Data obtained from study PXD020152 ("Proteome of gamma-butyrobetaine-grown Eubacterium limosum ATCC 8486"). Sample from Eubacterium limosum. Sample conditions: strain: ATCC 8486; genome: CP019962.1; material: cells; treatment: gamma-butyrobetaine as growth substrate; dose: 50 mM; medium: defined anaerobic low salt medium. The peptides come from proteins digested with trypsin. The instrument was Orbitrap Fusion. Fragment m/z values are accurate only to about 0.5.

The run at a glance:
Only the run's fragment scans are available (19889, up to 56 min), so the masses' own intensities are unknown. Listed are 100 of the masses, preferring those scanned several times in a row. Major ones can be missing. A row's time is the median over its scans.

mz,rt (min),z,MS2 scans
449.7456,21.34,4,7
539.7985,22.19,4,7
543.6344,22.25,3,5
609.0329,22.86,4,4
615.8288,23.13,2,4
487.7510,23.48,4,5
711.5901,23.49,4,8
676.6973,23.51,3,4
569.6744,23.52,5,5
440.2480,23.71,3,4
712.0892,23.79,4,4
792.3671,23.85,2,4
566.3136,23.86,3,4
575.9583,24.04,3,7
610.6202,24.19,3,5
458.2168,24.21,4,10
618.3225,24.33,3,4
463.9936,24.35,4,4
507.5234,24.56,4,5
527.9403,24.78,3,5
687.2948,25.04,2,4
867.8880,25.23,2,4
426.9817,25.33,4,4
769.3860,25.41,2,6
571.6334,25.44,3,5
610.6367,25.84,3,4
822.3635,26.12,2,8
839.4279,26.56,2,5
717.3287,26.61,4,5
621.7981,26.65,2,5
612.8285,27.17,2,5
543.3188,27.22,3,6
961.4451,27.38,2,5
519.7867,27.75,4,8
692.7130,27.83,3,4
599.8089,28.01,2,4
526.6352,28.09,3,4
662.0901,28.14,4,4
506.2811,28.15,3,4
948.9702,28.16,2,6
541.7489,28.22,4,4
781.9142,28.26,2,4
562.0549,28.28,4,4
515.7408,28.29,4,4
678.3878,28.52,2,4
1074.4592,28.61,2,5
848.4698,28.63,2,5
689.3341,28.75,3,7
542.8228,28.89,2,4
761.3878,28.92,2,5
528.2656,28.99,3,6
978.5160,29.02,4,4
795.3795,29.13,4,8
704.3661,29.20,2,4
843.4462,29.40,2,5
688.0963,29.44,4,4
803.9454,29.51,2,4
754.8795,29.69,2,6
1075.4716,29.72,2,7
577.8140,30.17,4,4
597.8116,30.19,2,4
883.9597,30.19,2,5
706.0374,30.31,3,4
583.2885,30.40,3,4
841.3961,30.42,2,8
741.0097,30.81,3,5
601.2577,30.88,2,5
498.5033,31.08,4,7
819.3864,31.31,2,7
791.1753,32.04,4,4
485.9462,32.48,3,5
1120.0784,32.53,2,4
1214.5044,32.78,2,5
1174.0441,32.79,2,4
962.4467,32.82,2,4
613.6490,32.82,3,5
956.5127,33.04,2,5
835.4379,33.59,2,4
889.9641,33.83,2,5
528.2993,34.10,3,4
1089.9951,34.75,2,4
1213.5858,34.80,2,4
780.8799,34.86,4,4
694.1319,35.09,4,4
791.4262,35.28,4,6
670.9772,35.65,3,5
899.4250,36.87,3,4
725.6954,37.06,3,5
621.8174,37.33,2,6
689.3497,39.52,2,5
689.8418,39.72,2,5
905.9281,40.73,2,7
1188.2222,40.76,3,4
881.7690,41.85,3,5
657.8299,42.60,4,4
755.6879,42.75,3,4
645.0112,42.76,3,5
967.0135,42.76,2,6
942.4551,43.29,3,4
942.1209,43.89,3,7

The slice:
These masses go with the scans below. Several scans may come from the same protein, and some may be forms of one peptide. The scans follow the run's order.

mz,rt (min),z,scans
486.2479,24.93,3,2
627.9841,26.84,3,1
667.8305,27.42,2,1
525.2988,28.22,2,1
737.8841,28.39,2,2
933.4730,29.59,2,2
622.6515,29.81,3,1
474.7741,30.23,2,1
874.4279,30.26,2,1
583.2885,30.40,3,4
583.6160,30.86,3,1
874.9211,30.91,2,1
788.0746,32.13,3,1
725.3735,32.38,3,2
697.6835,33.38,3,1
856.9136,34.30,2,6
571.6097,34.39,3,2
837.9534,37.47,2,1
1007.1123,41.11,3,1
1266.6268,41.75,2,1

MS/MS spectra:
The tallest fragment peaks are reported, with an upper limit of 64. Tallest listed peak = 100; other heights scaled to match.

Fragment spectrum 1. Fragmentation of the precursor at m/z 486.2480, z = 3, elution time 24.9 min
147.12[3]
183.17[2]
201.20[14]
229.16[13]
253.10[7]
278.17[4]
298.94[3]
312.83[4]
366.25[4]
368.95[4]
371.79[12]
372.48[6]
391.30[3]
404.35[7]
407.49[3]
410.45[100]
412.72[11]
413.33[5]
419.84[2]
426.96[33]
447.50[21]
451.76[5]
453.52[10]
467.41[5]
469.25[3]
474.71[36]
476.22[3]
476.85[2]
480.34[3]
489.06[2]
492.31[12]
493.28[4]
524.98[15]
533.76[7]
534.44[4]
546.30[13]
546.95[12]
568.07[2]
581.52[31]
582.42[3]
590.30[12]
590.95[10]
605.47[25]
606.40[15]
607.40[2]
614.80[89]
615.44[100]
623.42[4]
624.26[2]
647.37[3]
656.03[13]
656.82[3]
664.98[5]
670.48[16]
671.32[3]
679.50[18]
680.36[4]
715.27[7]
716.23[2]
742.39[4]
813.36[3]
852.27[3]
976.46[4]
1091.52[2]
Ranked matches:
* VEHDYAHITLMK	secure
Protein: Carbon monoxide dehydrogenase (cooS, A0AAC9W304)
Fragment matches:
147.12[3] [y1]
183.17[2] [unassigned]
201.20[14] [a2]
229.16[13] [b2]
253.10[7] [unassigned]
278.17[4] [y2]
298.94[3] [unassigned]
312.83[4] [unassigned]
366.25[4] [b3]
368.95[4] [unassigned]
371.79[12] [y6++]
372.48[6] [unassigned]
391.30[3] [y3]
404.35[7] [unassigned]
407.49[3] [y7++]
410.45[100] [y10+++]
412.72[11] [unassigned]
413.33[5] [unassigned]
419.84[2] [unassigned]
426.96[33] [b7++]
447.50[21] [unassigned]
451.76[5] [unassigned]
453.52[10] [y11+++]
467.41[5] [unassigned]
469.25[3] [unassigned]
474.71[36] [unassigned]
476.22[3] [unassigned]
476.85[2] [unassigned]
480.34[3] [unassigned]
489.06[2] [y8++]
492.31[12] [y4]
493.28[4] [y4 iso1]
524.98[15] [b9-H2O++]
533.76[7] [b9++]
534.44[4] [unassigned]
546.30[13] [y9++]
546.95[12] [unassigned]
568.07[2] [unassigned]
581.52[31] [b10-H2O++]
582.42[3] [unassigned]
590.30[12] [b10++]
590.95[10] [unassigned]
605.47[25] [y5]
606.40[15] [unassigned]
607.40[2] [unassigned]
614.80[89] [y10++]
615.44[100] [unassigned]
623.42[4] [unassigned]
624.26[2] [unassigned]
647.37[3] [unassigned]
656.03[13] [b11++]
656.82[3] [unassigned]
664.98[5] [unassigned]
670.48[16] [y11-H2O++]
671.32[3] [unassigned]
679.50[18] [y11++]
680.36[4] [unassigned]
715.27[7] [b6]
716.23[2] [b6 iso1]
742.39[4] [y6]
813.36[3] [y7]
852.27[3] [b7]
976.46[4] [y8]
1091.52[2] [y9]

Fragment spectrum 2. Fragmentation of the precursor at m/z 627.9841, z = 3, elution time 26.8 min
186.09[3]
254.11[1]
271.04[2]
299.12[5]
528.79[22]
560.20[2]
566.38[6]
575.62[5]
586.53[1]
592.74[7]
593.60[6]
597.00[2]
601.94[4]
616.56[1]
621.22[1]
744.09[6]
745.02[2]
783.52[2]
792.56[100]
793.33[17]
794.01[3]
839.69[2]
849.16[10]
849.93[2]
Ranked matches:
* ANIPPVLHM(+15.99)GSC(+57.02)VDISR	probable
Protein: Carbon monoxide dehydrogenase (cooS, A0AAC9W304)
Fragment matches:
186.09[3] [b2]
254.11[1] [unassigned]
271.04[2] [a3]
299.12[5] [b3]
528.79[22] [y14+++]
560.20[2] [unassigned]
566.38[6] [y15+++]
575.62[5] [unassigned]
586.53[1] [unassigned]
592.74[7] [unassigned]
593.60[6] [unassigned]
597.00[2] [unassigned]
601.94[4] [unassigned]
616.56[1] [unassigned]
621.22[1] [unassigned]
744.09[6] [y13++]
745.02[2] [unassigned]
783.52[2] [unassigned]
792.56[100] [y14++]
793.33[17] [unassigned]
794.01[3] [unassigned]
839.69[2] [unassigned]
849.16[10] [y15++]
849.93[2] [unassigned]

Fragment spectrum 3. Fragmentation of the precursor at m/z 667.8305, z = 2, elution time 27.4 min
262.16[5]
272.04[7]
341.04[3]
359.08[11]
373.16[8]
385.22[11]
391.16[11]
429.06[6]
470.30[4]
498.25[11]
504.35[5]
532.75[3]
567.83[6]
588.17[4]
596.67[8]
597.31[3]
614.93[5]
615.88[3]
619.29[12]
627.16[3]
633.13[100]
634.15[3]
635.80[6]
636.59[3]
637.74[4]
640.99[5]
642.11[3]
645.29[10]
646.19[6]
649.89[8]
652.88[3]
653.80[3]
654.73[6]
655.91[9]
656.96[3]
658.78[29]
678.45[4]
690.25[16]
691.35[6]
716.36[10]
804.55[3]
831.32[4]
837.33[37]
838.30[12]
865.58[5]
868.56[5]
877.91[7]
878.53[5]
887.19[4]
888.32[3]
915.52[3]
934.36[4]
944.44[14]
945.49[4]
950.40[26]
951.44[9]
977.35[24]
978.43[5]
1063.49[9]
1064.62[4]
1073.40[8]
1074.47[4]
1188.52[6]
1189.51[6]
Ranked matches:
* AAELIM(+15.99)ADIEDK	secure
Protein: Carbon monoxide dehydrogenase (cooS, A0AAC9W304)
Fragment matches:
262.16[5] [y2]
272.04[7] [b3]
341.04[3] [unassigned]
359.08[11] [unassigned]
373.16[8] [y3-H2O]
385.22[11] [b4]
391.16[11] [y3]
429.06[6] [unassigned]
470.30[4] [a5]
498.25[11] [b5]
504.35[5] [y4]
532.75[3] [unassigned]
567.83[6] [unassigned]
588.17[4] [unassigned]
596.67[8] [y10++]
597.31[3] [unassigned]
614.93[5] [unassigned]
615.88[3] [unassigned]
619.29[12] [y5]
627.16[3] [unassigned]
633.13[100] [unassigned]
634.15[3] [unassigned]
635.80[6] [unassigned]
636.59[3] [unassigned]
637.74[4] [unassigned]
640.99[5] [unassigned]
642.11[3] [unassigned]
645.29[10] [b6]
646.19[6] [unassigned]
649.89[8] [unassigned]
652.88[3] [unassigned]
653.80[3] [unassigned]
654.73[6] [unassigned]
655.91[9] [unassigned]
656.96[3] [unassigned]
658.78[29] [prec-H2O++]
678.45[4] [unassigned]
690.25[16] [y6]
691.35[6] [y6 iso1]
716.36[10] [b7]
804.55[3] [unassigned]
831.32[4] [b8]
837.33[37] [y7]
838.30[12] [y7 iso1]
865.58[5] [unassigned]
868.56[5] [unassigned]
877.91[7] [unassigned]
878.53[5] [unassigned]
887.19[4] [unassigned]
888.32[3] [unassigned]
915.52[3] [unassigned]
934.36[4] [unassigned]
944.44[14] [b9]
945.49[4] [b9 iso1]
950.40[26] [y8]
951.44[9] [y8 iso1]
977.35[24] [unassigned]
978.43[5] [unassigned]
1063.49[9] [y9]
1064.62[4] [y9 iso1]
1073.40[8] [b10]
1074.47[4] [b10 iso1]
1188.52[6] [b11]
1189.51[6] [b11 iso1]

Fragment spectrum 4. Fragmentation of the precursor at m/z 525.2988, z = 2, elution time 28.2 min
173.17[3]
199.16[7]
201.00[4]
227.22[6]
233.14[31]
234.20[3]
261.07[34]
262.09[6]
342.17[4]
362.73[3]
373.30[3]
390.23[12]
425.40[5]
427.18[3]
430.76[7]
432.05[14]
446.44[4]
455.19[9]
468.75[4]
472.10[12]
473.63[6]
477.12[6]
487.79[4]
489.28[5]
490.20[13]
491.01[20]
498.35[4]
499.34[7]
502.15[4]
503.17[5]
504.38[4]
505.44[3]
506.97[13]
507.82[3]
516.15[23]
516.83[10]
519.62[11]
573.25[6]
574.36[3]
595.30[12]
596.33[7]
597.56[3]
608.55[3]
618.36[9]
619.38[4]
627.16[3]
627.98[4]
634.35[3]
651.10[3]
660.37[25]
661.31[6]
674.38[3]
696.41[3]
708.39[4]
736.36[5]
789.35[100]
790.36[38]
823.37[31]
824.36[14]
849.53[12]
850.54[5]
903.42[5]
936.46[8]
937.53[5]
Ranked matches:
* IFESAEIIK	secure
Protein: Glycerate kinase (B2M23_19700, A0AAC9QXK1)
Fragment matches:
173.17[3] [unassigned]
199.16[7] [unassigned]
201.00[4] [unassigned]
227.22[6] [unassigned]
233.14[31] [a2]
234.20[3] [unassigned]
261.07[34] [b2]
262.09[6] [unassigned]
342.17[4] [unassigned]
362.73[3] [unassigned]
373.30[3] [y3]
390.23[12] [b3]
425.40[5] [unassigned]
427.18[3] [unassigned]
430.76[7] [unassigned]
432.05[14] [unassigned]
446.44[4] [unassigned]
455.19[9] [unassigned]
468.75[4] [y8++]
472.10[12] [unassigned]
473.63[6] [unassigned]
477.12[6] [b4]
487.79[4] [unassigned]
489.28[5] [unassigned]
490.20[13] [unassigned]
491.01[20] [unassigned]
498.35[4] [unassigned]
499.34[7] [unassigned]
502.15[4] [unassigned]
503.17[5] [unassigned]
504.38[4] [unassigned]
505.44[3] [unassigned]
506.97[13] [unassigned]
507.82[3] [unassigned]
516.15[23] [prec-H2O++]
516.83[10] [unassigned]
519.62[11] [unassigned]
573.25[6] [y5]
574.36[3] [y5 iso1]
595.30[12] [unassigned]
596.33[7] [unassigned]
597.56[3] [unassigned]
608.55[3] [unassigned]
618.36[9] [unassigned]
619.38[4] [unassigned]
627.16[3] [unassigned]
627.98[4] [unassigned]
634.35[3] [unassigned]
651.10[3] [unassigned]
660.37[25] [y6]
661.31[6] [y6 iso1]
674.38[3] [unassigned]
696.41[3] [unassigned]
708.39[4] [unassigned]
736.36[5] [unassigned]
789.35[100] [y7]
790.36[38] [unassigned]
823.37[31] [unassigned]
824.36[14] [unassigned]
849.53[12] [unassigned]
850.54[5] [unassigned]
903.42[5] [b8]
936.46[8] [y8]
937.53[5] [y8 iso1]

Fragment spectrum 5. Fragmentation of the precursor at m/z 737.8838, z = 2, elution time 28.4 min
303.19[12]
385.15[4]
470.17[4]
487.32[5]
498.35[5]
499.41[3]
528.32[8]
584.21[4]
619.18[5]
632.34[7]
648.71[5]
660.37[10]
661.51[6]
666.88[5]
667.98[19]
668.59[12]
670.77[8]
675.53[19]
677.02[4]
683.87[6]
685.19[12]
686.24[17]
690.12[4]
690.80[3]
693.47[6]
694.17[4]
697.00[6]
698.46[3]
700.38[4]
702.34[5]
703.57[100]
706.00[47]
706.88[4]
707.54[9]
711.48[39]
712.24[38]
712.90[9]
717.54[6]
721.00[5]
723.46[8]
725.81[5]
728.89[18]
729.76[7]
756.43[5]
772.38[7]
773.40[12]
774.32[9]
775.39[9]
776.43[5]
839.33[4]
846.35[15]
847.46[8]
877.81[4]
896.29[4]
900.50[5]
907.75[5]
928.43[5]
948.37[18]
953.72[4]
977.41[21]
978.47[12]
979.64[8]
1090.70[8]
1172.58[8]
Against scan 3, this peptide measures about 140.11 Da heavier. Shared peaks include that scan's b4 and b5. Moved by the same mass, divided by the ion's charge: that scan's y7 to 977.41 (y8 here), y8 to 1090.70 (y9 here), y10++ to 666.88 (y11++ here).
Ranked matches:
* AAELIMADIEDKR	secure
Protein: Carbon monoxide dehydrogenase (cooS, A0AAC9W304)
Fragment matches:
303.19[12] [y2]
385.15[4] [b4]
470.17[4] [unassigned]
487.32[5] [unassigned]
498.35[5] [b5]
499.41[3] [unassigned]
528.32[8] [unassigned]
584.21[4] [unassigned]
619.18[5] [unassigned]
632.34[7] [unassigned]
648.71[5] [unassigned]
660.37[10] [y5]
661.51[6] [unassigned]
666.88[5] [y11++]
667.98[19] [unassigned]
668.59[12] [unassigned]
670.77[8] [unassigned]
675.53[19] [unassigned]
677.02[4] [unassigned]
683.87[6] [unassigned]
685.19[12] [unassigned]
686.24[17] [unassigned]
690.12[4] [unassigned]
690.80[3] [unassigned]
693.47[6] [unassigned]
694.17[4] [unassigned]
697.00[6] [unassigned]
698.46[3] [unassigned]
700.38[4] [b7]
702.34[5] [y12++]
703.57[100] [unassigned]
706.00[47] [unassigned]
706.88[4] [unassigned]
707.54[9] [unassigned]
711.48[39] [unassigned]
712.24[38] [unassigned]
712.90[9] [unassigned]
717.54[6] [unassigned]
721.00[5] [unassigned]
723.46[8] [unassigned]
725.81[5] [unassigned]
728.89[18] [prec-H2O++]
729.76[7] [unassigned]
756.43[5] [unassigned]
772.38[7] [unassigned]
773.40[12] [unassigned]
774.32[9] [unassigned]
775.39[9] [y6]
776.43[5] [y6 iso1]
839.33[4] [unassigned]
846.35[15] [y7]
847.46[8] [y7 iso1]
877.81[4] [unassigned]
896.29[4] [unassigned]
900.50[5] [a9]
907.75[5] [unassigned]
928.43[5] [b9]
948.37[18] [unassigned]
953.72[4] [unassigned]
977.41[21] [y8]
978.47[12] [y8 iso1]
979.64[8] [unassigned]
1090.70[8] [y9]
1172.58[8] [b11]

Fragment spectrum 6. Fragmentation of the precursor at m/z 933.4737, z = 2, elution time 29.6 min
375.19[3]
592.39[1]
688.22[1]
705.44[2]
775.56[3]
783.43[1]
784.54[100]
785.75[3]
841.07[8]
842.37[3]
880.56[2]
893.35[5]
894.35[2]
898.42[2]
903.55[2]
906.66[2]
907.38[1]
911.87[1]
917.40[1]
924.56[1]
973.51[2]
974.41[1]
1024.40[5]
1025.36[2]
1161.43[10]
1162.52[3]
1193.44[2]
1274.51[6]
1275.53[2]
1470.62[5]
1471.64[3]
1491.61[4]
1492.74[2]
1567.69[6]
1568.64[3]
Ranked matches:
* ANIPPVLHMGSC(+57.02)VDISR	secure
Protein: Carbon monoxide dehydrogenase (cooS, A0AAC9W304)
Fragment matches:
375.19[3] [y3]
592.39[1] [unassigned]
688.22[1] [unassigned]
705.44[2] [b7]
775.56[3] [unassigned]
783.43[1] [unassigned]
784.54[100] [y14++]
785.75[3] [unassigned]
841.07[8] [y15++]
842.37[3] [b8]
880.56[2] [unassigned]
893.35[5] [y8]
894.35[2] [y8 iso1]
898.42[2] [y16++]
903.55[2] [unassigned]
906.66[2] [unassigned]
907.38[1] [unassigned]
911.87[1] [unassigned]
917.40[1] [unassigned]
924.56[1] [unassigned]
973.51[2] [b9]
974.41[1] [b9 iso1]
1024.40[5] [y9]
1025.36[2] [y9 iso1]
1161.43[10] [y10]
1162.52[3] [y10 iso1]
1193.44[2] [unassigned]
1274.51[6] [y11]
1275.53[2] [y11 iso1]
1470.62[5] [y13]
1471.64[3] [y13 iso1]
1491.61[4] [b14]
1492.74[2] [b14 iso1]
1567.69[6] [y14]
1568.64[3] [y14 iso1]

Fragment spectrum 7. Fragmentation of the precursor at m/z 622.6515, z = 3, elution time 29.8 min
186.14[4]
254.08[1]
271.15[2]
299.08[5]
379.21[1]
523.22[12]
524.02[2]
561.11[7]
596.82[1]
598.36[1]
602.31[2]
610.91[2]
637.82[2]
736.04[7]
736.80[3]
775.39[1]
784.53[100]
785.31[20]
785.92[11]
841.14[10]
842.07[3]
Relative to scan 2, the neutral mass is about 16.00 Da lighter. The peaks in common include scan 2's b2 and b3. Shifted by that mass, divided by the ion's charge: scan 2's y13++ to 736.04, y14++ to 784.53, y14+++ to 523.22, y15++ to 841.14, y15+++ to 561.11.
Ranked matches:
* ANIPPVLHMGSC(+57.02)VDISR	probable
Protein: Carbon monoxide dehydrogenase (cooS, A0AAC9W304)
Fragment matches:
186.14[4] [b2]
254.08[1] [unassigned]
271.15[2] [unassigned]
299.08[5] [b3]
379.21[1] [unassigned]
523.22[12] [y14+++]
524.02[2] [unassigned]
561.11[7] [y15+++]
596.82[1] [unassigned]
598.36[1] [unassigned]
602.31[2] [unassigned]
610.91[2] [unassigned]
637.82[2] [unassigned]
736.04[7] [y13++]
736.80[3] [unassigned]
775.39[1] [unassigned]
784.53[100] [y14++]
785.31[20] [unassigned]
785.92[11] [unassigned]
841.14[10] [y15++]
842.07[3] [unassigned]

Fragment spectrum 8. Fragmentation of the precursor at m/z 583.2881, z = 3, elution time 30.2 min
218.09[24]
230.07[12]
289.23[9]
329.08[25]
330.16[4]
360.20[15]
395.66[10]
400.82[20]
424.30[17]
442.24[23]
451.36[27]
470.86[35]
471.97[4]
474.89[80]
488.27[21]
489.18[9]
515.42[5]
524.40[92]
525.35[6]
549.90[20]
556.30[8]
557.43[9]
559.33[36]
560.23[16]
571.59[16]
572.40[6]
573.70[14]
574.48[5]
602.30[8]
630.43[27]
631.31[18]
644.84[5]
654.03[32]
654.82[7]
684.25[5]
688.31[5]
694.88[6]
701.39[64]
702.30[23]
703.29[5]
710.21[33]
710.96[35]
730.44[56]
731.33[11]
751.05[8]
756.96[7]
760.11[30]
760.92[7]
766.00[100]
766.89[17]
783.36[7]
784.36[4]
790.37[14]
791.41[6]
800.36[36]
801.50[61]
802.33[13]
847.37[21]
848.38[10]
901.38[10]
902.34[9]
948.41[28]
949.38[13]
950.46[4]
Ranked matches:
* NDVIC(+57.02)VVTGC(+57.02)AAQAAAK	secure
Protein: Carbon monoxide dehydrogenase (cooS, A0AAC9W304)
Fragment matches:
218.09[24] [y2]
230.07[12] [b2]
289.23[9] [y3]
329.08[25] [b3]
330.16[4] [unassigned]
360.20[15] [y4]
395.66[10] [y8++]
400.82[20] [unassigned]
424.30[17] [y9++ or b4-H2O]
442.24[23] [b4]
451.36[27] [b8++]
470.86[35] [b9-H2O++]
471.97[4] [unassigned]
474.89[80] [y10++]
488.27[21] [y5]
489.18[9] [unassigned]
515.42[5] [y11-H2O++]
524.40[92] [y11++]
525.35[6] [unassigned]
549.90[20] [unassigned]
556.30[8] [unassigned]
557.43[9] [unassigned]
559.33[36] [y6]
560.23[16] [y6 iso1]
571.59[16] [unassigned]
572.40[6] [unassigned]
573.70[14] [y12++]
574.48[5] [unassigned]
602.30[8] [b5]
630.43[27] [y7]
631.31[18] [unassigned]
644.84[5] [y13-H2O++]
654.03[32] [y13++]
654.82[7] [unassigned]
684.25[5] [b6-NH3]
688.31[5] [unassigned]
694.88[6] [b13++]
701.39[64] [b6]
702.30[23] [b6 iso1]
703.29[5] [unassigned]
710.21[33] [y14++]
710.96[35] [unassigned]
730.44[56] [b14++]
731.33[11] [unassigned]
751.05[8] [y15-H2O++]
756.96[7] [b15-H2O++]
760.11[30] [y15++]
760.92[7] [unassigned]
766.00[100] [b15++]
766.89[17] [unassigned]
783.36[7] [b7-NH3]
784.36[4] [unassigned]
790.37[14] [y8]
791.41[6] [y8 iso1]
800.36[36] [b7]
801.50[61] [b16++]
802.33[13] [unassigned]
847.37[21] [y9]
848.38[10] [y9 iso1]
901.38[10] [b8]
902.34[9] [unassigned]
948.41[28] [y10]
949.38[13] [y10 iso1]
950.46[4] [unassigned]

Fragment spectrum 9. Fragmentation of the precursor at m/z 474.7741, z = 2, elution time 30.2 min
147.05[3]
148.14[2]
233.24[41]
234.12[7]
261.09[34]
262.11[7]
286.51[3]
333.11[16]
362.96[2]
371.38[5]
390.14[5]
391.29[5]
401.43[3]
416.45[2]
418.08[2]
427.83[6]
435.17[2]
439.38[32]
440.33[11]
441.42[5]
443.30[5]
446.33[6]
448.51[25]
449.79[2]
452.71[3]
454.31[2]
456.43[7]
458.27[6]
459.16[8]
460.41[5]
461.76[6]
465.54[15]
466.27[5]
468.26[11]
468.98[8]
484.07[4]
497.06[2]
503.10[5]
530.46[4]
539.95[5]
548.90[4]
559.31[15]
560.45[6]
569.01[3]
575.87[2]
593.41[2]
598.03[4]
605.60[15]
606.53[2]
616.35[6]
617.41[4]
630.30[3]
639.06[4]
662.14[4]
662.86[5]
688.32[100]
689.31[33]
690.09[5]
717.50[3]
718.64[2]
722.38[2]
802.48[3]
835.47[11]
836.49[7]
Ranked matches:
* LFEIIGEK	secure
Protein: Amidotransferase (B2M23_09865, A0AAC9QU28)
Fragment matches:
147.05[3] [y1]
148.14[2] [unassigned]
233.24[41] [a2]
234.12[7] [unassigned]
261.09[34] [b2]
262.11[7] [unassigned]
286.51[3] [unassigned]
333.11[16] [y3]
362.96[2] [unassigned]
371.38[5] [unassigned]
390.14[5] [b3]
391.29[5] [unassigned]
401.43[3] [unassigned]
416.45[2] [unassigned]
418.08[2] [unassigned]
427.83[6] [unassigned]
435.17[2] [unassigned]
439.38[32] [unassigned]
440.33[11] [unassigned]
441.42[5] [unassigned]
443.30[5] [unassigned]
446.33[6] [y4]
448.51[25] [unassigned]
449.79[2] [unassigned]
452.71[3] [unassigned]
454.31[2] [unassigned]
456.43[7] [unassigned]
458.27[6] [unassigned]
459.16[8] [unassigned]
460.41[5] [unassigned]
461.76[6] [unassigned]
465.54[15] [prec-H2O++]
466.27[5] [unassigned]
468.26[11] [unassigned]
468.98[8] [unassigned]
484.07[4] [unassigned]
497.06[2] [unassigned]
503.10[5] [unassigned]
530.46[4] [unassigned]
539.95[5] [unassigned]
548.90[4] [unassigned]
559.31[15] [y5]
560.45[6] [y5 iso1]
569.01[3] [unassigned]
575.87[2] [unassigned]
593.41[2] [unassigned]
598.03[4] [unassigned]
605.60[15] [unassigned]
606.53[2] [unassigned]
616.35[6] [b5]
617.41[4] [unassigned]
630.30[3] [unassigned]
639.06[4] [unassigned]
662.14[4] [unassigned]
662.86[5] [unassigned]
688.32[100] [y6]
689.31[33] [y6 iso1]
690.09[5] [unassigned]
717.50[3] [unassigned]
718.64[2] [unassigned]
722.38[2] [unassigned]
802.48[3] [b7]
835.47[11] [y7]
836.49[7] [y7 iso1]

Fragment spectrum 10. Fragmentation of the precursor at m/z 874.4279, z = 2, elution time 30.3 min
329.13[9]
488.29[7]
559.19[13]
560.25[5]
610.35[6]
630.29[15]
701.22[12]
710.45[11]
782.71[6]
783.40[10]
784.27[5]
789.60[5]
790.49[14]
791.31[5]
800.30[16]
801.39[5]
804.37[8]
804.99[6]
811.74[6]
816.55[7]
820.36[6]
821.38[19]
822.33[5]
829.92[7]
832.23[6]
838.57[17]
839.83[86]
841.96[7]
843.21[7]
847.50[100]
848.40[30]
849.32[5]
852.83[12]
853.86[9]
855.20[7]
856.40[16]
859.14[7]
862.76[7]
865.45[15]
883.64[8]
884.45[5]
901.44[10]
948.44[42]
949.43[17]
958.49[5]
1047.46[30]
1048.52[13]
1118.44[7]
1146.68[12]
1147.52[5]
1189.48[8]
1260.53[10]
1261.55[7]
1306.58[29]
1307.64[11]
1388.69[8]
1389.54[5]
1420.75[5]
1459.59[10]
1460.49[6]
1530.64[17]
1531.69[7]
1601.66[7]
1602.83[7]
Same neutral mass as scan 8, in a different charge state and at about the same time. Recurring here: that scan's b8, y5, y6, y7, y8, y9, y10 and y14++.
Ranked matches:
* NDVIC(+57.02)VVTGC(+57.02)AAQAAAK	secure
Protein: Carbon monoxide dehydrogenase (cooS, A0AAC9W304)
Fragment matches:
329.13[9] [b3]
488.29[7] [y5]
559.19[13] [y6]
560.25[5] [y6 iso1]
610.35[6] [unassigned]
630.29[15] [y7]
701.22[12] [b6]
710.45[11] [y14++]
782.71[6] [unassigned]
783.40[10] [b7-NH3]
784.27[5] [b7-NH3 iso1]
789.60[5] [unassigned]
790.49[14] [y8]
791.31[5] [y8 iso1]
800.30[16] [b7]
801.39[5] [b7 iso1]
804.37[8] [unassigned]
804.99[6] [unassigned]
811.74[6] [unassigned]
816.55[7] [unassigned]
820.36[6] [unassigned]
821.38[19] [unassigned]
822.33[5] [unassigned]
829.92[7] [unassigned]
832.23[6] [unassigned]
838.57[17] [unassigned]
839.83[86] [unassigned]
841.96[7] [unassigned]
843.21[7] [unassigned]
847.50[100] [y9]
848.40[30] [y9 iso1]
849.32[5] [unassigned]
852.83[12] [unassigned]
853.86[9] [unassigned]
855.20[7] [unassigned]
856.40[16] [unassigned]
859.14[7] [unassigned]
862.76[7] [unassigned]
865.45[15] [prec-H2O++]
883.64[8] [unassigned]
884.45[5] [unassigned]
901.44[10] [b8]
948.44[42] [y10]
949.43[17] [y10 iso1]
958.49[5] [b9]
1047.46[30] [y11]
1048.52[13] [y11 iso1]
1118.44[7] [b10]
1146.68[12] [y12]
1147.52[5] [y12 iso1]
1189.48[8] [b11]
1260.53[10] [b12]
1261.55[7] [b12 iso1]
1306.58[29] [y13]
1307.64[11] [y13 iso1]
1388.69[8] [b13]
1389.54[5] [b13 iso1]
1420.75[5] [unassigned]
1459.59[10] [b14]
1460.49[6] [b14 iso1]
1530.64[17] [b15]
1531.69[7] [b15 iso1]
1601.66[7] [b16]
1602.83[7] [b16 iso1]

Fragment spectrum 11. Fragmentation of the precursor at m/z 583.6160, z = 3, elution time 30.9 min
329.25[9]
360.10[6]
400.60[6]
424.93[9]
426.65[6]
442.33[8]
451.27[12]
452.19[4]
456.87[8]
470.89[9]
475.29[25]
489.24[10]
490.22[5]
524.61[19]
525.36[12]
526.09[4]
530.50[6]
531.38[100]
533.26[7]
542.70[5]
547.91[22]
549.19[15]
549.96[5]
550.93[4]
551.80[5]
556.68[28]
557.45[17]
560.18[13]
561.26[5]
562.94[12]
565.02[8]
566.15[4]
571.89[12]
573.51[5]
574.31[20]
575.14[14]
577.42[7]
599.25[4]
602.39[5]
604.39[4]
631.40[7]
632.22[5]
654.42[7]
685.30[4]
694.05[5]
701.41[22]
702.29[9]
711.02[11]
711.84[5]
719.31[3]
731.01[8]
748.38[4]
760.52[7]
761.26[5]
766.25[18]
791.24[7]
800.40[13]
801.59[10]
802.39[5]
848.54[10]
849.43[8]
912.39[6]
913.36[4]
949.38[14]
Compared with scan 8, this peptide measures about 0.98 Da heavier. Recurring here: that scan's b7, b8++, b15++, y4, y10++, y11++, y13++ and y15++.
Ranked matches:
* NDVIC(+57.02)VVTGC(+57.02)AAQ(+0.98)AAAK	secure
Protein: Carbon monoxide dehydrogenase (cooS, A0AAC9W304)
Fragment matches:
329.25[9] [b3]
360.10[6] [y4]
400.60[6] [unassigned]
424.93[9] [y9++]
426.65[6] [unassigned]
442.33[8] [unassigned]
451.27[12] [b8++]
452.19[4] [unassigned]
456.87[8] [unassigned]
470.89[9] [b9-H2O++]
475.29[25] [y10++]
489.24[10] [y5]
490.22[5] [unassigned]
524.61[19] [y11++]
525.36[12] [unassigned]
526.09[4] [unassigned]
530.50[6] [unassigned]
531.38[100] [unassigned]
533.26[7] [unassigned]
542.70[5] [unassigned]
547.91[22] [unassigned]
549.19[15] [unassigned]
549.96[5] [unassigned]
550.93[4] [unassigned]
551.80[5] [unassigned]
556.68[28] [unassigned]
557.45[17] [unassigned]
560.18[13] [y6 or b10++]
561.26[5] [unassigned]
562.94[12] [unassigned]
565.02[8] [unassigned]
566.15[4] [unassigned]
571.89[12] [unassigned]
573.51[5] [unassigned]
574.31[20] [y12++ or a5]
575.14[14] [unassigned]
577.42[7] [unassigned]
599.25[4] [unassigned]
602.39[5] [b5]
604.39[4] [unassigned]
631.40[7] [y7]
632.22[5] [unassigned]
654.42[7] [y13++]
685.30[4] [unassigned]
694.05[5] [unassigned]
701.41[22] [b6]
702.29[9] [b6 iso1]
711.02[11] [y14++]
711.84[5] [unassigned]
719.31[3] [unassigned]
731.01[8] [unassigned]
748.38[4] [unassigned]
760.52[7] [y15++]
761.26[5] [unassigned]
766.25[18] [b15++]
791.24[7] [y8]
800.40[13] [b7]
801.59[10] [unassigned]
802.39[5] [unassigned]
848.54[10] [y9]
849.43[8] [unassigned]
912.39[6] [unassigned]
913.36[4] [unassigned]
949.38[14] [y10]

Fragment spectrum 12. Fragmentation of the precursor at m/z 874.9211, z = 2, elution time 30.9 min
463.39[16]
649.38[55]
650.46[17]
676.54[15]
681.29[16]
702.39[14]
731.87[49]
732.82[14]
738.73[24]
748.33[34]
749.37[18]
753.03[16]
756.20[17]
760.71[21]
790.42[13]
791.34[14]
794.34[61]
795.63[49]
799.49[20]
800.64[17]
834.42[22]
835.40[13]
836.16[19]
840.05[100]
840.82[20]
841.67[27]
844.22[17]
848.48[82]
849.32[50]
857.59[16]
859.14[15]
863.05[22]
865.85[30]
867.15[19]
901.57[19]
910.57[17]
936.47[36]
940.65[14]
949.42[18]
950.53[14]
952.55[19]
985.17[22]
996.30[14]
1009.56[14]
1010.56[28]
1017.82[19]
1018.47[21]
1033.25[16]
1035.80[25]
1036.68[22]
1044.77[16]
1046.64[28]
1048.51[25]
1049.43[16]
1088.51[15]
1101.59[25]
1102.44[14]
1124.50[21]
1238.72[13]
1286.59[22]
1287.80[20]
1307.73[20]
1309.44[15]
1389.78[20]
Ranked matches:
* NDVIC(+57.02)VVTGC(+57.02)AAQ(+0.98)AAAK	uncertain
Protein: Carbon monoxide dehydrogenase (cooS, A0AAC9W304), if the peptide is right
Fragment matches:
463.39[16] [unassigned]
649.38[55] [unassigned]
650.46[17] [unassigned]
676.54[15] [unassigned]
681.29[16] [unassigned]
702.39[14] [unassigned]
731.87[49] [unassigned]
732.82[14] [unassigned]
738.73[24] [unassigned]
748.33[34] [unassigned]
749.37[18] [unassigned]
753.03[16] [unassigned]
756.20[17] [unassigned]
760.71[21] [unassigned]
790.42[13] [unassigned]
791.34[14] [y8]
794.34[61] [unassigned]
795.63[49] [unassigned]
799.49[20] [unassigned]
800.64[17] [unassigned]
834.42[22] [unassigned]
835.40[13] [unassigned]
836.16[19] [unassigned]
840.05[100] [unassigned]
840.82[20] [unassigned]
841.67[27] [unassigned]
844.22[17] [unassigned]
848.48[82] [y9]
849.32[50] [y9 iso1]
857.59[16] [unassigned]
859.14[15] [unassigned]
863.05[22] [unassigned]
865.85[30] [prec-H2O++]
867.15[19] [unassigned]
901.57[19] [b8]
910.57[17] [unassigned]
936.47[36] [unassigned]
940.65[14] [unassigned]
949.42[18] [y10]
950.53[14] [y10 iso1]
952.55[19] [unassigned]
985.17[22] [unassigned]
996.30[14] [unassigned]
1009.56[14] [unassigned]
1010.56[28] [unassigned]
1017.82[19] [unassigned]
1018.47[21] [unassigned]
1033.25[16] [unassigned]
1035.80[25] [unassigned]
1036.68[22] [unassigned]
1044.77[16] [unassigned]
1046.64[28] [unassigned]
1048.51[25] [y11]
1049.43[16] [y11 iso1]
1088.51[15] [unassigned]
1101.59[25] [unassigned]
1102.44[14] [unassigned]
1124.50[21] [unassigned]
1238.72[13] [unassigned]
1286.59[22] [unassigned]
1287.80[20] [unassigned]
1307.73[20] [y13]
1309.44[15] [unassigned]
1389.78[20] [b13]

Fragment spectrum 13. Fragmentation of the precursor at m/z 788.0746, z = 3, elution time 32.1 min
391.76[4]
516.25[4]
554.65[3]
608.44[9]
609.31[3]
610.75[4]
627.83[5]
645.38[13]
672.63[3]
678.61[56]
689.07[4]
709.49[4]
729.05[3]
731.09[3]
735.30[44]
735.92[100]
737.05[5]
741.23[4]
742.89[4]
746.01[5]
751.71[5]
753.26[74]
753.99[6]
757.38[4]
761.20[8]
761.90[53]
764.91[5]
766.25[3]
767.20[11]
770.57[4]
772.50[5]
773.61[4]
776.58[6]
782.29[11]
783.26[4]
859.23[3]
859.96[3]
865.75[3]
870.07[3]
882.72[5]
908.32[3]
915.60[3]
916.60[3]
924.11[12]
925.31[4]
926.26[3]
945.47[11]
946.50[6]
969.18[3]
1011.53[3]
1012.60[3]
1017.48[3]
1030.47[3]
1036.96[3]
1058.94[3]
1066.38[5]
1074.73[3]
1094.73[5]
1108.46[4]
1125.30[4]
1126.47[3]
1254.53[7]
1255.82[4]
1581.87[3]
Ranked matches:
* LTDIRPTTINEYYHELVER	secure
Protein: Transcriptional regulator (B2M23_05450, A0AAC9W2D8)
Fragment matches:
391.76[4] [unassigned]
516.25[4] [y4]
554.65[3] [unassigned]
608.44[9] [unassigned]
609.31[3] [unassigned]
610.75[4] [unassigned]
627.83[5] [b11++]
645.38[13] [y5]
672.63[3] [unassigned]
678.61[56] [y16+++]
689.07[4] [unassigned]
709.49[4] [b12++]
729.05[3] [unassigned]
731.09[3] [unassigned]
735.30[44] [unassigned]
735.92[100] [unassigned]
737.05[5] [unassigned]
741.23[4] [unassigned]
742.89[4] [unassigned]
746.01[5] [unassigned]
751.71[5] [unassigned]
753.26[74] [unassigned]
753.99[6] [unassigned]
757.38[4] [unassigned]
761.20[8] [unassigned]
761.90[53] [unassigned]
764.91[5] [unassigned]
766.25[3] [unassigned]
767.20[11] [unassigned]
770.57[4] [unassigned]
772.50[5] [unassigned]
773.61[4] [unassigned]
776.58[6] [unassigned]
782.29[11] [unassigned]
783.26[4] [unassigned]
859.23[3] [unassigned]
859.96[3] [unassigned]
865.75[3] [unassigned]
870.07[3] [unassigned]
882.72[5] [unassigned]
908.32[3] [unassigned]
915.60[3] [unassigned]
916.60[3] [unassigned]
924.11[12] [b15++]
925.31[4] [unassigned]
926.26[3] [unassigned]
945.47[11] [y7]
946.50[6] [y7 iso1]
969.18[3] [unassigned]
1011.53[3] [b9]
1012.60[3] [unassigned]
1017.48[3] [unassigned]
1030.47[3] [unassigned]
1036.96[3] [unassigned]
1058.94[3] [unassigned]
1066.38[5] [unassigned]
1074.73[3] [y17++]
1094.73[5] [b18++]
1108.46[4] [y8]
1125.30[4] [unassigned]
1126.47[3] [unassigned]
1254.53[7] [b11]
1255.82[4] [unassigned]
1581.87[3] [unassigned]

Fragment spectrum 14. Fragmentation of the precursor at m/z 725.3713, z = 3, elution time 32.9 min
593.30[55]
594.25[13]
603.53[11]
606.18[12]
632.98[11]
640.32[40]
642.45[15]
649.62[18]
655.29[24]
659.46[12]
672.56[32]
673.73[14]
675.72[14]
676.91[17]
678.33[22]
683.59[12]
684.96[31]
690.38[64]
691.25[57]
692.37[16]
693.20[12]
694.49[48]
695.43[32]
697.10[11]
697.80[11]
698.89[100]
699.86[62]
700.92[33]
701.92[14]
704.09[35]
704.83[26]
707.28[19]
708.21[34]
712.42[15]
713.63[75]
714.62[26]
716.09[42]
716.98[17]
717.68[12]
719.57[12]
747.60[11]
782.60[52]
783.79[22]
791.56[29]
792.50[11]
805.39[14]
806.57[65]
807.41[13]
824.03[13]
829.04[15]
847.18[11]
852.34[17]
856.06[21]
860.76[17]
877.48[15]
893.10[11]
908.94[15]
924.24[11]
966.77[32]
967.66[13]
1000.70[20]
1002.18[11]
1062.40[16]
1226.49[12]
Ranked matches:
* EIATLKMPDLNAANVESAMR	secure
Protein: Large ribosomal subunit protein uL11 (rplK, A0A0U3EMC8)
Fragment matches:
593.30[55] [y5]
594.25[13] [y5 iso1]
603.53[11] [unassigned]
606.18[12] [unassigned]
632.98[11] [unassigned]
640.32[40] [unassigned]
642.45[15] [unassigned]
649.62[18] [b12++]
655.29[24] [unassigned]
659.46[12] [unassigned]
672.56[32] [unassigned]
673.73[14] [unassigned]
675.72[14] [unassigned]
676.91[17] [unassigned]
678.33[22] [unassigned]
683.59[12] [unassigned]
684.96[31] [b13++]
690.38[64] [unassigned]
691.25[57] [unassigned]
692.37[16] [unassigned]
693.20[12] [unassigned]
694.49[48] [y13++]
695.43[32] [unassigned]
697.10[11] [unassigned]
697.80[11] [unassigned]
698.89[100] [unassigned]
699.86[62] [unassigned]
700.92[33] [unassigned]
701.92[14] [unassigned]
704.09[35] [unassigned]
704.83[26] [unassigned]
707.28[19] [unassigned]
708.21[34] [unassigned]
712.42[15] [unassigned]
713.63[75] [unassigned]
714.62[26] [unassigned]
716.09[42] [unassigned]
716.98[17] [unassigned]
717.68[12] [unassigned]
719.57[12] [prec-H2O+++]
747.60[11] [unassigned]
782.60[52] [unassigned]
783.79[22] [unassigned]
791.56[29] [b15++]
792.50[11] [unassigned]
805.39[14] [unassigned]
806.57[65] [y7]
807.41[13] [y7 iso1]
824.03[13] [y15++]
829.04[15] [unassigned]
847.18[11] [unassigned]
852.34[17] [unassigned]
856.06[21] [b16++]
860.76[17] [unassigned]
877.48[15] [y8]
893.10[11] [unassigned]
908.94[15] [unassigned]
924.24[11] [unassigned]
966.77[32] [y18++]
967.66[13] [unassigned]
1000.70[20] [b19++]
1002.18[11] [unassigned]
1062.40[16] [y10]
1226.49[12] [unassigned]

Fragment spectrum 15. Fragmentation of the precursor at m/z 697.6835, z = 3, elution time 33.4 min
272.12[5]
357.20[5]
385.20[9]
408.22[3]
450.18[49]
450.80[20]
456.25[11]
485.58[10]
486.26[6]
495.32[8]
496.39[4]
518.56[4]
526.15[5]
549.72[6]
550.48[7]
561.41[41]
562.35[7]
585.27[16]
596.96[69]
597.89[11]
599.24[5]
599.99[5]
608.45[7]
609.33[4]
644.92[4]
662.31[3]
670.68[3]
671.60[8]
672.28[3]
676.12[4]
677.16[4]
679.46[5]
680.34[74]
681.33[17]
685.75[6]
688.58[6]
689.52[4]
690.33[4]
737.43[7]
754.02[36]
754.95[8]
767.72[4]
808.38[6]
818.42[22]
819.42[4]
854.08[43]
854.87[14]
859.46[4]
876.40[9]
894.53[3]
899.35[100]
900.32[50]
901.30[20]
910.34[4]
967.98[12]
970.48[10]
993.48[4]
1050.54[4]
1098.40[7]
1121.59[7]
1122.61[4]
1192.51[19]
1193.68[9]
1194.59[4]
Ranked matches:
* GVDIAELPVVGAAPEYM(+15.99)SEK	secure
Protein: Carbon monoxide dehydrogenase (cooS, A0AAC9W304)
Fragment matches:
272.12[5] [b3]
357.20[5] [a4]
385.20[9] [b4]
408.22[3] [unassigned]
450.18[49] [y7++]
450.80[20] [unassigned]
456.25[11] [b5]
485.58[10] [y8++]
486.26[6] [unassigned]
495.32[8] [unassigned]
496.39[4] [unassigned]
518.56[4] [unassigned]
526.15[5] [unassigned]
549.72[6] [y10++]
550.48[7] [unassigned]
561.41[41] [b12++]
562.35[7] [unassigned]
585.27[16] [b6]
596.96[69] [b13++]
597.89[11] [unassigned]
599.24[5] [y11++]
599.99[5] [unassigned]
608.45[7] [unassigned]
609.33[4] [unassigned]
644.92[4] [unassigned]
662.31[3] [unassigned]
670.68[3] [unassigned]
671.60[8] [unassigned]
672.28[3] [unassigned]
676.12[4] [unassigned]
677.16[4] [unassigned]
679.46[5] [unassigned]
680.34[74] [b7-H2O]
681.33[17] [b7-H2O iso1]
685.75[6] [unassigned]
688.58[6] [unassigned]
689.52[4] [unassigned]
690.33[4] [unassigned]
737.43[7] [unassigned]
754.02[36] [y14++]
754.95[8] [unassigned]
767.72[4] [unassigned]
808.38[6] [unassigned]
818.42[22] [y15++]
819.42[4] [unassigned]
854.08[43] [y16++]
854.87[14] [unassigned]
859.46[4] [unassigned]
876.40[9] [b9-H2O]
894.53[3] [b9]
899.35[100] [y7]
900.32[50] [y7 iso1]
901.30[20] [unassigned]
910.34[4] [unassigned]
967.98[12] [y18++]
970.48[10] [y8]
993.48[4] [b10]
1050.54[4] [b11]
1098.40[7] [y10]
1121.59[7] [b12]
1122.61[4] [b12 iso1]
1192.51[19] [b13]
1193.68[9] [b13 iso1]
1194.59[4] [unassigned]

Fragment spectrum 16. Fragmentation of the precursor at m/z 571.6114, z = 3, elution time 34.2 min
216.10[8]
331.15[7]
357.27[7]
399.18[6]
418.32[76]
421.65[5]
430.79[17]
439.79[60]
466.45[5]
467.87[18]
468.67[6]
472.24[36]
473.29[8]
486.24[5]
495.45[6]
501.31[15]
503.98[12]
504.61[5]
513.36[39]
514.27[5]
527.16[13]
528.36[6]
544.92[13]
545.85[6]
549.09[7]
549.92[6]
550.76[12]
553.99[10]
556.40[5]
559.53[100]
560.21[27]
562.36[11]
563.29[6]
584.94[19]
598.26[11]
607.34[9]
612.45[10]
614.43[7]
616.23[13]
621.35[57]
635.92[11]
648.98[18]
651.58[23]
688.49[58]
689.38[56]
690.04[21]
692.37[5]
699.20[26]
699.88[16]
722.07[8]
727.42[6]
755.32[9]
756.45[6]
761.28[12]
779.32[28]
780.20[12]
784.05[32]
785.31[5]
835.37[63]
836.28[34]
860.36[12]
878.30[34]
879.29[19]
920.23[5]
Ranked matches:
* EWTGAAYVFESDPIK	secure
Protein: Carbon monoxide dehydrogenase (cooS, A0AAC9W304)
Fragment matches:
216.10[8] [unassigned]
331.15[7] [unassigned]
357.27[7] [y3]
399.18[6] [b3-H2O]
418.32[76] [y7++]
421.65[5] [unassigned]
430.79[17] [b8-H2O++]
439.79[60] [b8++]
466.45[5] [unassigned]
467.87[18] [y8++]
468.67[6] [unassigned]
472.24[36] [y4]
473.29[8] [y4 iso1]
486.24[5] [unassigned]
495.45[6] [unassigned]
501.31[15] [unassigned]
503.98[12] [unassigned]
504.61[5] [unassigned]
513.36[39] [b9++]
514.27[5] [unassigned]
527.16[13] [b5-H2O]
528.36[6] [unassigned]
544.92[13] [unassigned]
545.85[6] [unassigned]
549.09[7] [unassigned]
549.92[6] [unassigned]
550.76[12] [unassigned]
553.99[10] [unassigned]
556.40[5] [unassigned]
559.53[100] [y5]
560.21[27] [unassigned]
562.36[11] [unassigned]
563.29[6] [unassigned]
584.94[19] [y10++]
598.26[11] [b6-H2O]
607.34[9] [unassigned]
612.45[10] [b11-H2O++]
614.43[7] [unassigned]
616.23[13] [b6]
621.35[57] [b11++]
635.92[11] [unassigned]
648.98[18] [y12++]
651.58[23] [unassigned]
688.49[58] [y6]
689.38[56] [unassigned]
690.04[21] [unassigned]
692.37[5] [unassigned]
699.20[26] [y13++]
699.88[16] [unassigned]
722.07[8] [unassigned]
727.42[6] [b13++]
755.32[9] [unassigned]
756.45[6] [unassigned]
761.28[12] [b7-H2O]
779.32[28] [b7]
780.20[12] [b7 iso1]
784.05[32] [b14++]
785.31[5] [unassigned]
835.37[63] [y7]
836.28[34] [y7 iso1]
860.36[12] [b8-H2O]
878.30[34] [b8]
879.29[19] [b8 iso1]
920.23[5] [unassigned]

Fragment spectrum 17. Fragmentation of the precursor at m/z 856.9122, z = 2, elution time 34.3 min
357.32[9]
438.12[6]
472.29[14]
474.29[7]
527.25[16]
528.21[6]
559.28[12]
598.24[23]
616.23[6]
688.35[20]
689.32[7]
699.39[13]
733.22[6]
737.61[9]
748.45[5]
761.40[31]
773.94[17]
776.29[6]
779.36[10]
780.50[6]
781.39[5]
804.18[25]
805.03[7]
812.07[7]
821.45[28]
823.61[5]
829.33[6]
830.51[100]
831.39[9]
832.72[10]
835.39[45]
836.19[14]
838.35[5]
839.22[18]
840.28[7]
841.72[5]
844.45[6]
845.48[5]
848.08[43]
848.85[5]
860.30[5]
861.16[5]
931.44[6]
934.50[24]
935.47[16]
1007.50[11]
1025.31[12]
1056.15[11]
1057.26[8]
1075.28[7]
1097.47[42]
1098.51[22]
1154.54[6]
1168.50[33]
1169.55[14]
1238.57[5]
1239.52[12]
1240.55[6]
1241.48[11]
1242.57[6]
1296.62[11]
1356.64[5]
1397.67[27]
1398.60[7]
Same neutral mass as scan 16, in a different charge state and at about the same time. Recurring here: that scan's b6, b7, y3, y4, y5, y6, y7 and y13++.
Ranked matches:
* EWTGAAYVFESDPIK	secure
Protein: Carbon monoxide dehydrogenase (cooS, A0AAC9W304)
Fragment matches:
357.32[9] [y3]
438.12[6] [unassigned]
472.29[14] [y4]
474.29[7] [b4]
527.25[16] [b5-H2O]
528.21[6] [unassigned]
559.28[12] [y5]
598.24[23] [b6-H2O]
616.23[6] [b6]
688.35[20] [y6]
689.32[7] [y6 iso1]
699.39[13] [y13++]
733.22[6] [unassigned]
737.61[9] [unassigned]
748.45[5] [unassigned]
761.40[31] [unassigned]
773.94[17] [unassigned]
776.29[6] [unassigned]
779.36[10] [b7]
780.50[6] [b7 iso1]
781.39[5] [unassigned]
804.18[25] [unassigned]
805.03[7] [unassigned]
812.07[7] [unassigned]
821.45[28] [unassigned]
823.61[5] [unassigned]
829.33[6] [unassigned]
830.51[100] [unassigned]
831.39[9] [unassigned]
832.72[10] [unassigned]
835.39[45] [y7]
836.19[14] [y7 iso1]
838.35[5] [unassigned]
839.22[18] [unassigned]
840.28[7] [unassigned]
841.72[5] [unassigned]
844.45[6] [unassigned]
845.48[5] [unassigned]
848.08[43] [prec-H2O++]
848.85[5] [unassigned]
860.30[5] [b8-H2O]
861.16[5] [unassigned]
931.44[6] [unassigned]
934.50[24] [y8]
935.47[16] [y8 iso1]
1007.50[11] [b9-H2O]
1025.31[12] [b9]
1056.15[11] [unassigned]
1057.26[8] [unassigned]
1075.28[7] [unassigned]
1097.47[42] [y9]
1098.51[22] [y9 iso1]
1154.54[6] [b10]
1168.50[33] [y10]
1169.55[14] [y10 iso1]
1238.57[5] [unassigned]
1239.52[12] [y11]
1240.55[6] [y11 iso1]
1241.48[11] [b11]
1242.57[6] [b11 iso1]
1296.62[11] [y12]
1356.64[5] [b12]
1397.67[27] [y13]
1398.60[7] [y13 iso1]

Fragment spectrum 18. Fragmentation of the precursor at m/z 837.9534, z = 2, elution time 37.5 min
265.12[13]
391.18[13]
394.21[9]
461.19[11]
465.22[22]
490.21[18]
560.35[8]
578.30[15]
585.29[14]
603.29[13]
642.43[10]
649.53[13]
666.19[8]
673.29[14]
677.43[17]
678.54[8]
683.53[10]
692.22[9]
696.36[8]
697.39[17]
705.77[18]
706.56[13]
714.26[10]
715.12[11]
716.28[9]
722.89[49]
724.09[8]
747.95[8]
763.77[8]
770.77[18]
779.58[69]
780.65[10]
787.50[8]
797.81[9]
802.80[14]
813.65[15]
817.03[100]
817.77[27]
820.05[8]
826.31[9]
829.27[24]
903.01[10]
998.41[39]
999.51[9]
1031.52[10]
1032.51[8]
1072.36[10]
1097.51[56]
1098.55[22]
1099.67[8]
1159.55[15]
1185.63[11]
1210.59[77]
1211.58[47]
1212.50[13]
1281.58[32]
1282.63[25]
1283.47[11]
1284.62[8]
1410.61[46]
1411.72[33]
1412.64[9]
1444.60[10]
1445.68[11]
Ranked matches:
* LKDIDGNEIVIAEFV	secure
Protein: Glyoxalase/bleomycin resistance/dioxygenase family protein (B2M23_14760, A0AAC9QVW5)
Fragment matches:
265.12[13] [y2]
391.18[13] [unassigned]
394.21[9] [y3]
461.19[11] [unassigned]
465.22[22] [y4]
490.21[18] [unassigned]
560.35[8] [y5-H2O]
578.30[15] [y5]
585.29[14] [b5]
603.29[13] [unassigned]
642.43[10] [b6]
649.53[13] [unassigned]
666.19[8] [unassigned]
673.29[14] [unassigned]
677.43[17] [y6]
678.54[8] [y6 iso1]
683.53[10] [unassigned]
692.22[9] [unassigned]
696.36[8] [unassigned]
697.39[17] [unassigned]
705.77[18] [b13++]
706.56[13] [unassigned]
714.26[10] [unassigned]
715.12[11] [unassigned]
716.28[9] [unassigned]
722.89[49] [unassigned]
724.09[8] [unassigned]
747.95[8] [unassigned]
763.77[8] [unassigned]
770.77[18] [unassigned]
779.58[69] [b14++]
780.65[10] [unassigned]
787.50[8] [unassigned]
797.81[9] [unassigned]
802.80[14] [unassigned]
813.65[15] [unassigned]
817.03[100] [unassigned]
817.77[27] [unassigned]
820.05[8] [unassigned]
826.31[9] [unassigned]
829.27[24] [unassigned]
903.01[10] [unassigned]
998.41[39] [b9]
999.51[9] [b9 iso1]
1031.52[10] [unassigned]
1032.51[8] [unassigned]
1072.36[10] [unassigned]
1097.51[56] [b10]
1098.55[22] [b10 iso1]
1099.67[8] [unassigned]
1159.55[15] [unassigned]
1185.63[11] [unassigned]
1210.59[77] [b11]
1211.58[47] [b11 iso1]
1212.50[13] [unassigned]
1281.58[32] [b12]
1282.63[25] [b12 iso1]
1283.47[11] [unassigned]
1284.62[8] [unassigned]
1410.61[46] [b13]
1411.72[33] [b13 iso1]
1412.64[9] [unassigned]
1444.60[10] [unassigned]
1445.68[11] [unassigned]

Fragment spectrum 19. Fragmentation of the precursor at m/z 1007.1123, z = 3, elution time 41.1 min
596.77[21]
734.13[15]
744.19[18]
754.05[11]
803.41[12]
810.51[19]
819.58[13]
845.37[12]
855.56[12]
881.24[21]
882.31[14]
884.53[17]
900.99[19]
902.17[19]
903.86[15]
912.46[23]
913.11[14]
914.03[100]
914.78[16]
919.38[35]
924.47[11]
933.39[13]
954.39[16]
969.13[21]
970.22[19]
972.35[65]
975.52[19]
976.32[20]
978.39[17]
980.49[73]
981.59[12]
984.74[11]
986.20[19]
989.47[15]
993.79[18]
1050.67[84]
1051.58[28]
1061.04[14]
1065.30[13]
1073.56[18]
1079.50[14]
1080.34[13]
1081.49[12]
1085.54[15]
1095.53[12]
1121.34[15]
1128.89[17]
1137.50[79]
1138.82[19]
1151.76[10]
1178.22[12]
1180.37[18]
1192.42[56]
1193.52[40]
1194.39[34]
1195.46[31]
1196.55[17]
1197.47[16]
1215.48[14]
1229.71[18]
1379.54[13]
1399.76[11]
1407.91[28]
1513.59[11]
Ranked matches:
* TDDDNSN(+0.98)GVYLGFIENAPTLC(+57.02)IWDC(+57.02)K at M+1	favoured
* TDDDN(+0.98)SNGVYLGFIENAPTLC(+57.02)IWDC(+57.02)K at M+1	outside chance
Protein: Glyoxalase/bleomycin resistance/dioxygenase family protein (B2M23_14760, A0AAC9QVW5), if the peptide is right
Fragment matches (best match):
596.77[21] [y9++]
734.13[15] [unassigned]
744.19[18] [unassigned]
754.05[11] [unassigned]
803.41[12] [unassigned]
810.51[19] [y13++]
819.58[13] [unassigned]
845.37[12] [unassigned]
855.56[12] [unassigned]
881.24[21] [y6]
882.31[14] [y6 iso1]
884.53[17] [unassigned]
900.99[19] [unassigned]
902.17[19] [b9-NH3]
903.86[15] [unassigned]
912.46[23] [y15++]
913.11[14] [unassigned]
914.03[100] [b17++]
914.78[16] [unassigned]
919.38[35] [b9]
924.47[11] [unassigned]
933.39[13] [unassigned]
954.39[16] [unassigned]
969.13[21] [y16++]
970.22[19] [unassigned]
972.35[65] [unassigned]
975.52[19] [unassigned]
976.32[20] [unassigned]
978.39[17] [unassigned]
980.49[73] [unassigned]
981.59[12] [unassigned]
984.74[11] [unassigned]
986.20[19] [unassigned]
989.47[15] [unassigned]
993.79[18] [unassigned]
1050.67[84] [y17++]
1051.58[28] [unassigned]
1061.04[14] [unassigned]
1065.30[13] [b10-NH3]
1073.56[18] [unassigned]
1079.50[14] [unassigned]
1080.34[13] [unassigned]
1081.49[12] [unassigned]
1085.54[15] [unassigned]
1095.53[12] [y8]
1121.34[15] [unassigned]
1128.89[17] [y19++]
1137.50[79] [unassigned]
1138.82[19] [unassigned]
1151.76[10] [unassigned]
1178.22[12] [unassigned]
1180.37[18] [unassigned]
1192.42[56] [y9]
1193.52[40] [y9 iso1]
1194.39[34] [unassigned]
1195.46[31] [unassigned]
1196.55[17] [unassigned]
1197.47[16] [unassigned]
1215.48[14] [unassigned]
1229.71[18] [y21++]
1379.54[13] [unassigned]
1399.76[11] [unassigned]
1407.91[28] [unassigned]
1513.59[11] [unassigned]

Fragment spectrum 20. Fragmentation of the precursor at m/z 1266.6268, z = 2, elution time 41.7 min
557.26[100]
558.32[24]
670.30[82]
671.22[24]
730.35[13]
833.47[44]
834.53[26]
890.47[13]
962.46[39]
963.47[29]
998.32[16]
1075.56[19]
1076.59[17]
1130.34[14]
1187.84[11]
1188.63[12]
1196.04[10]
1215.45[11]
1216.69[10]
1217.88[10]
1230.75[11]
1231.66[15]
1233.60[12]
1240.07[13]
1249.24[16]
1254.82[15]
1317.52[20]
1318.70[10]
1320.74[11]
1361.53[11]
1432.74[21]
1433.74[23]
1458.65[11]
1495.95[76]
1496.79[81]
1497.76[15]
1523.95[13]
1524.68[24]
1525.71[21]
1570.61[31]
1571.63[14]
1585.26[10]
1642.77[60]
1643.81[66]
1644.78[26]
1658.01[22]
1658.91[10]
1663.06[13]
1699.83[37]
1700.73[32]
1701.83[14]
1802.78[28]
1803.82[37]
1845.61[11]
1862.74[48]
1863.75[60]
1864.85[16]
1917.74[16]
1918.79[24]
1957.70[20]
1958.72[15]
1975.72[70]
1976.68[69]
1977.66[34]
Ranked matches:
* IC(+57.02)EVLDC(+57.02)PIDELLEYLPNQAK	secure
Protein: Transcriptional regulator (B2M23_05450, A0AAC9W2D8)
Fragment matches:
557.26[100] [y5]
558.32[24] [y5 iso1]
670.30[82] [y6]
671.22[24] [y6 iso1]
730.35[13] [b6]
833.47[44] [y7]
834.53[26] [y7 iso1]
890.47[13] [unassigned]
962.46[39] [y8]
963.47[29] [y8 iso1]
998.32[16] [unassigned]
1075.56[19] [y9]
1076.59[17] [unassigned]
1130.34[14] [unassigned]
1187.84[11] [unassigned]
1188.63[12] [y10]
1196.04[10] [unassigned]
1215.45[11] [b10]
1216.69[10] [unassigned]
1217.88[10] [unassigned]
1230.75[11] [unassigned]
1231.66[15] [unassigned]
1233.60[12] [unassigned]
1240.07[13] [unassigned]
1249.24[16] [unassigned]
1254.82[15] [unassigned]
1317.52[20] [y11]
1318.70[10] [y11 iso1]
1320.74[11] [unassigned]
1361.53[11] [unassigned]
1432.74[21] [y12]
1433.74[23] [y12 iso1]
1458.65[11] [unassigned]
1495.95[76] [unassigned]
1496.79[81] [unassigned]
1497.76[15] [unassigned]
1523.95[13] [unassigned]
1524.68[24] [unassigned]
1525.71[21] [unassigned]
1570.61[31] [b13]
1571.63[14] [b13 iso1]
1585.26[10] [unassigned]
1642.77[60] [y14]
1643.81[66] [y14 iso1]
1644.78[26] [unassigned]
1658.01[22] [unassigned]
1658.91[10] [unassigned]
1663.06[13] [unassigned]
1699.83[37] [b14]
1700.73[32] [b14 iso1]
1701.83[14] [unassigned]
1802.78[28] [y15]
1803.82[37] [y15 iso1]
1845.61[11] [unassigned]
1862.74[48] [b15]
1863.75[60] [b15 iso1]
1864.85[16] [unassigned]
1917.74[16] [y16]
1918.79[24] [unassigned]
1957.70[20] [unassigned]
1958.72[15] [unassigned]
1975.72[70] [b16]
1976.68[69] [b16 iso1]
1977.66[34] [unassigned]

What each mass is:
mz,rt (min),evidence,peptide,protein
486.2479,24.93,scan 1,VEHDYAHITLMK,cooS
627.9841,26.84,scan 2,ANIPPVLHM(+15.99)GSC(+57.02)VDISR,cooS
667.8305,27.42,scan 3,AAELIM(+15.99)ADIEDK,cooS
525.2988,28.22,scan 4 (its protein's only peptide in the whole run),IFESAEIIK,Glycerate kinase (A0AAC9QXK1) (rests on one peptide)
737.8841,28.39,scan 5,AAELIMADIEDKR,cooS
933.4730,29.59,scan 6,ANIPPVLHMGSC(+57.02)VDISR,cooS
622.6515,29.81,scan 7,ANIPPVLHMGSC(+57.02)VDISR,cooS
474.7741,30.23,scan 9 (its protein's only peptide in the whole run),LFEIIGEK,Amidotransferase (A0AAC9QU28) (rests on one peptide)
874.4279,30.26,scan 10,NDVIC(+57.02)VVTGC(+57.02)AAQAAAK,cooS
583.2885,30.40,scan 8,NDVIC(+57.02)VVTGC(+57.02)AAQAAAK,cooS
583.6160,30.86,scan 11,NDVIC(+57.02)VVTGC(+57.02)AAQ(+0.98)AAAK,cooS
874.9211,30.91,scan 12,NDVIC(+57.02)VVTGC(+57.02)AAQ(+0.98)AAAK (only a guess),"cooS, if the peptide is right"
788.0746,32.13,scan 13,LTDIRPTTINEYYHELVER,Transcriptional regulator (A0AAC9W2D8)
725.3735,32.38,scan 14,EIATLKMPDLNAANVESAMR,rplK
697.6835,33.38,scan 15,GVDIAELPVVGAAPEYM(+15.99)SEK,cooS
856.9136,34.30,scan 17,EWTGAAYVFESDPIK,cooS
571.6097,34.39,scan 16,EWTGAAYVFESDPIK,cooS
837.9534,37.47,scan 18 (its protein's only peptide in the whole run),LKDIDGNEIVIAEFV,Glyoxalase/bleomycin resistance/dioxygenase family protein (A0AAC9QVW5) (rests on one peptide)
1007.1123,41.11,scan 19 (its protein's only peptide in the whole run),TDDDNSN(+0.98)GVYLGFIENAPTLC(+57.02)IWDC(+57.02)K at M+1 (uncertain),"Glyoxalase/bleomycin resistance/dioxygenase family protein (A0AAC9QVW5), if the peptide is right (rests on one peptide)"
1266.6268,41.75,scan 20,IC(+57.02)EVLDC(+57.02)PIDELLEYLPNQAK,Transcriptional regulator (A0AAC9W2D8)

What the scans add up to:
- Scans 1, 2, 3, 5, 6, 7, 8, 10, 11, 15, 16 and 17: 7 peptides of Carbon monoxide dehydrogenase (cooS, A0AAC9W304). These scans cover residues 457-468, 473-489, 512-528, 541-560 and 599-626 of its 631 residues. Scan 12 may belong here too.
- Scans 13 and 20: 2 peptides of Transcriptional regulator (B2M23_05450, A0AAC9W2D8). These scans cover residues 23-41 and 50-70 of its 77 residues.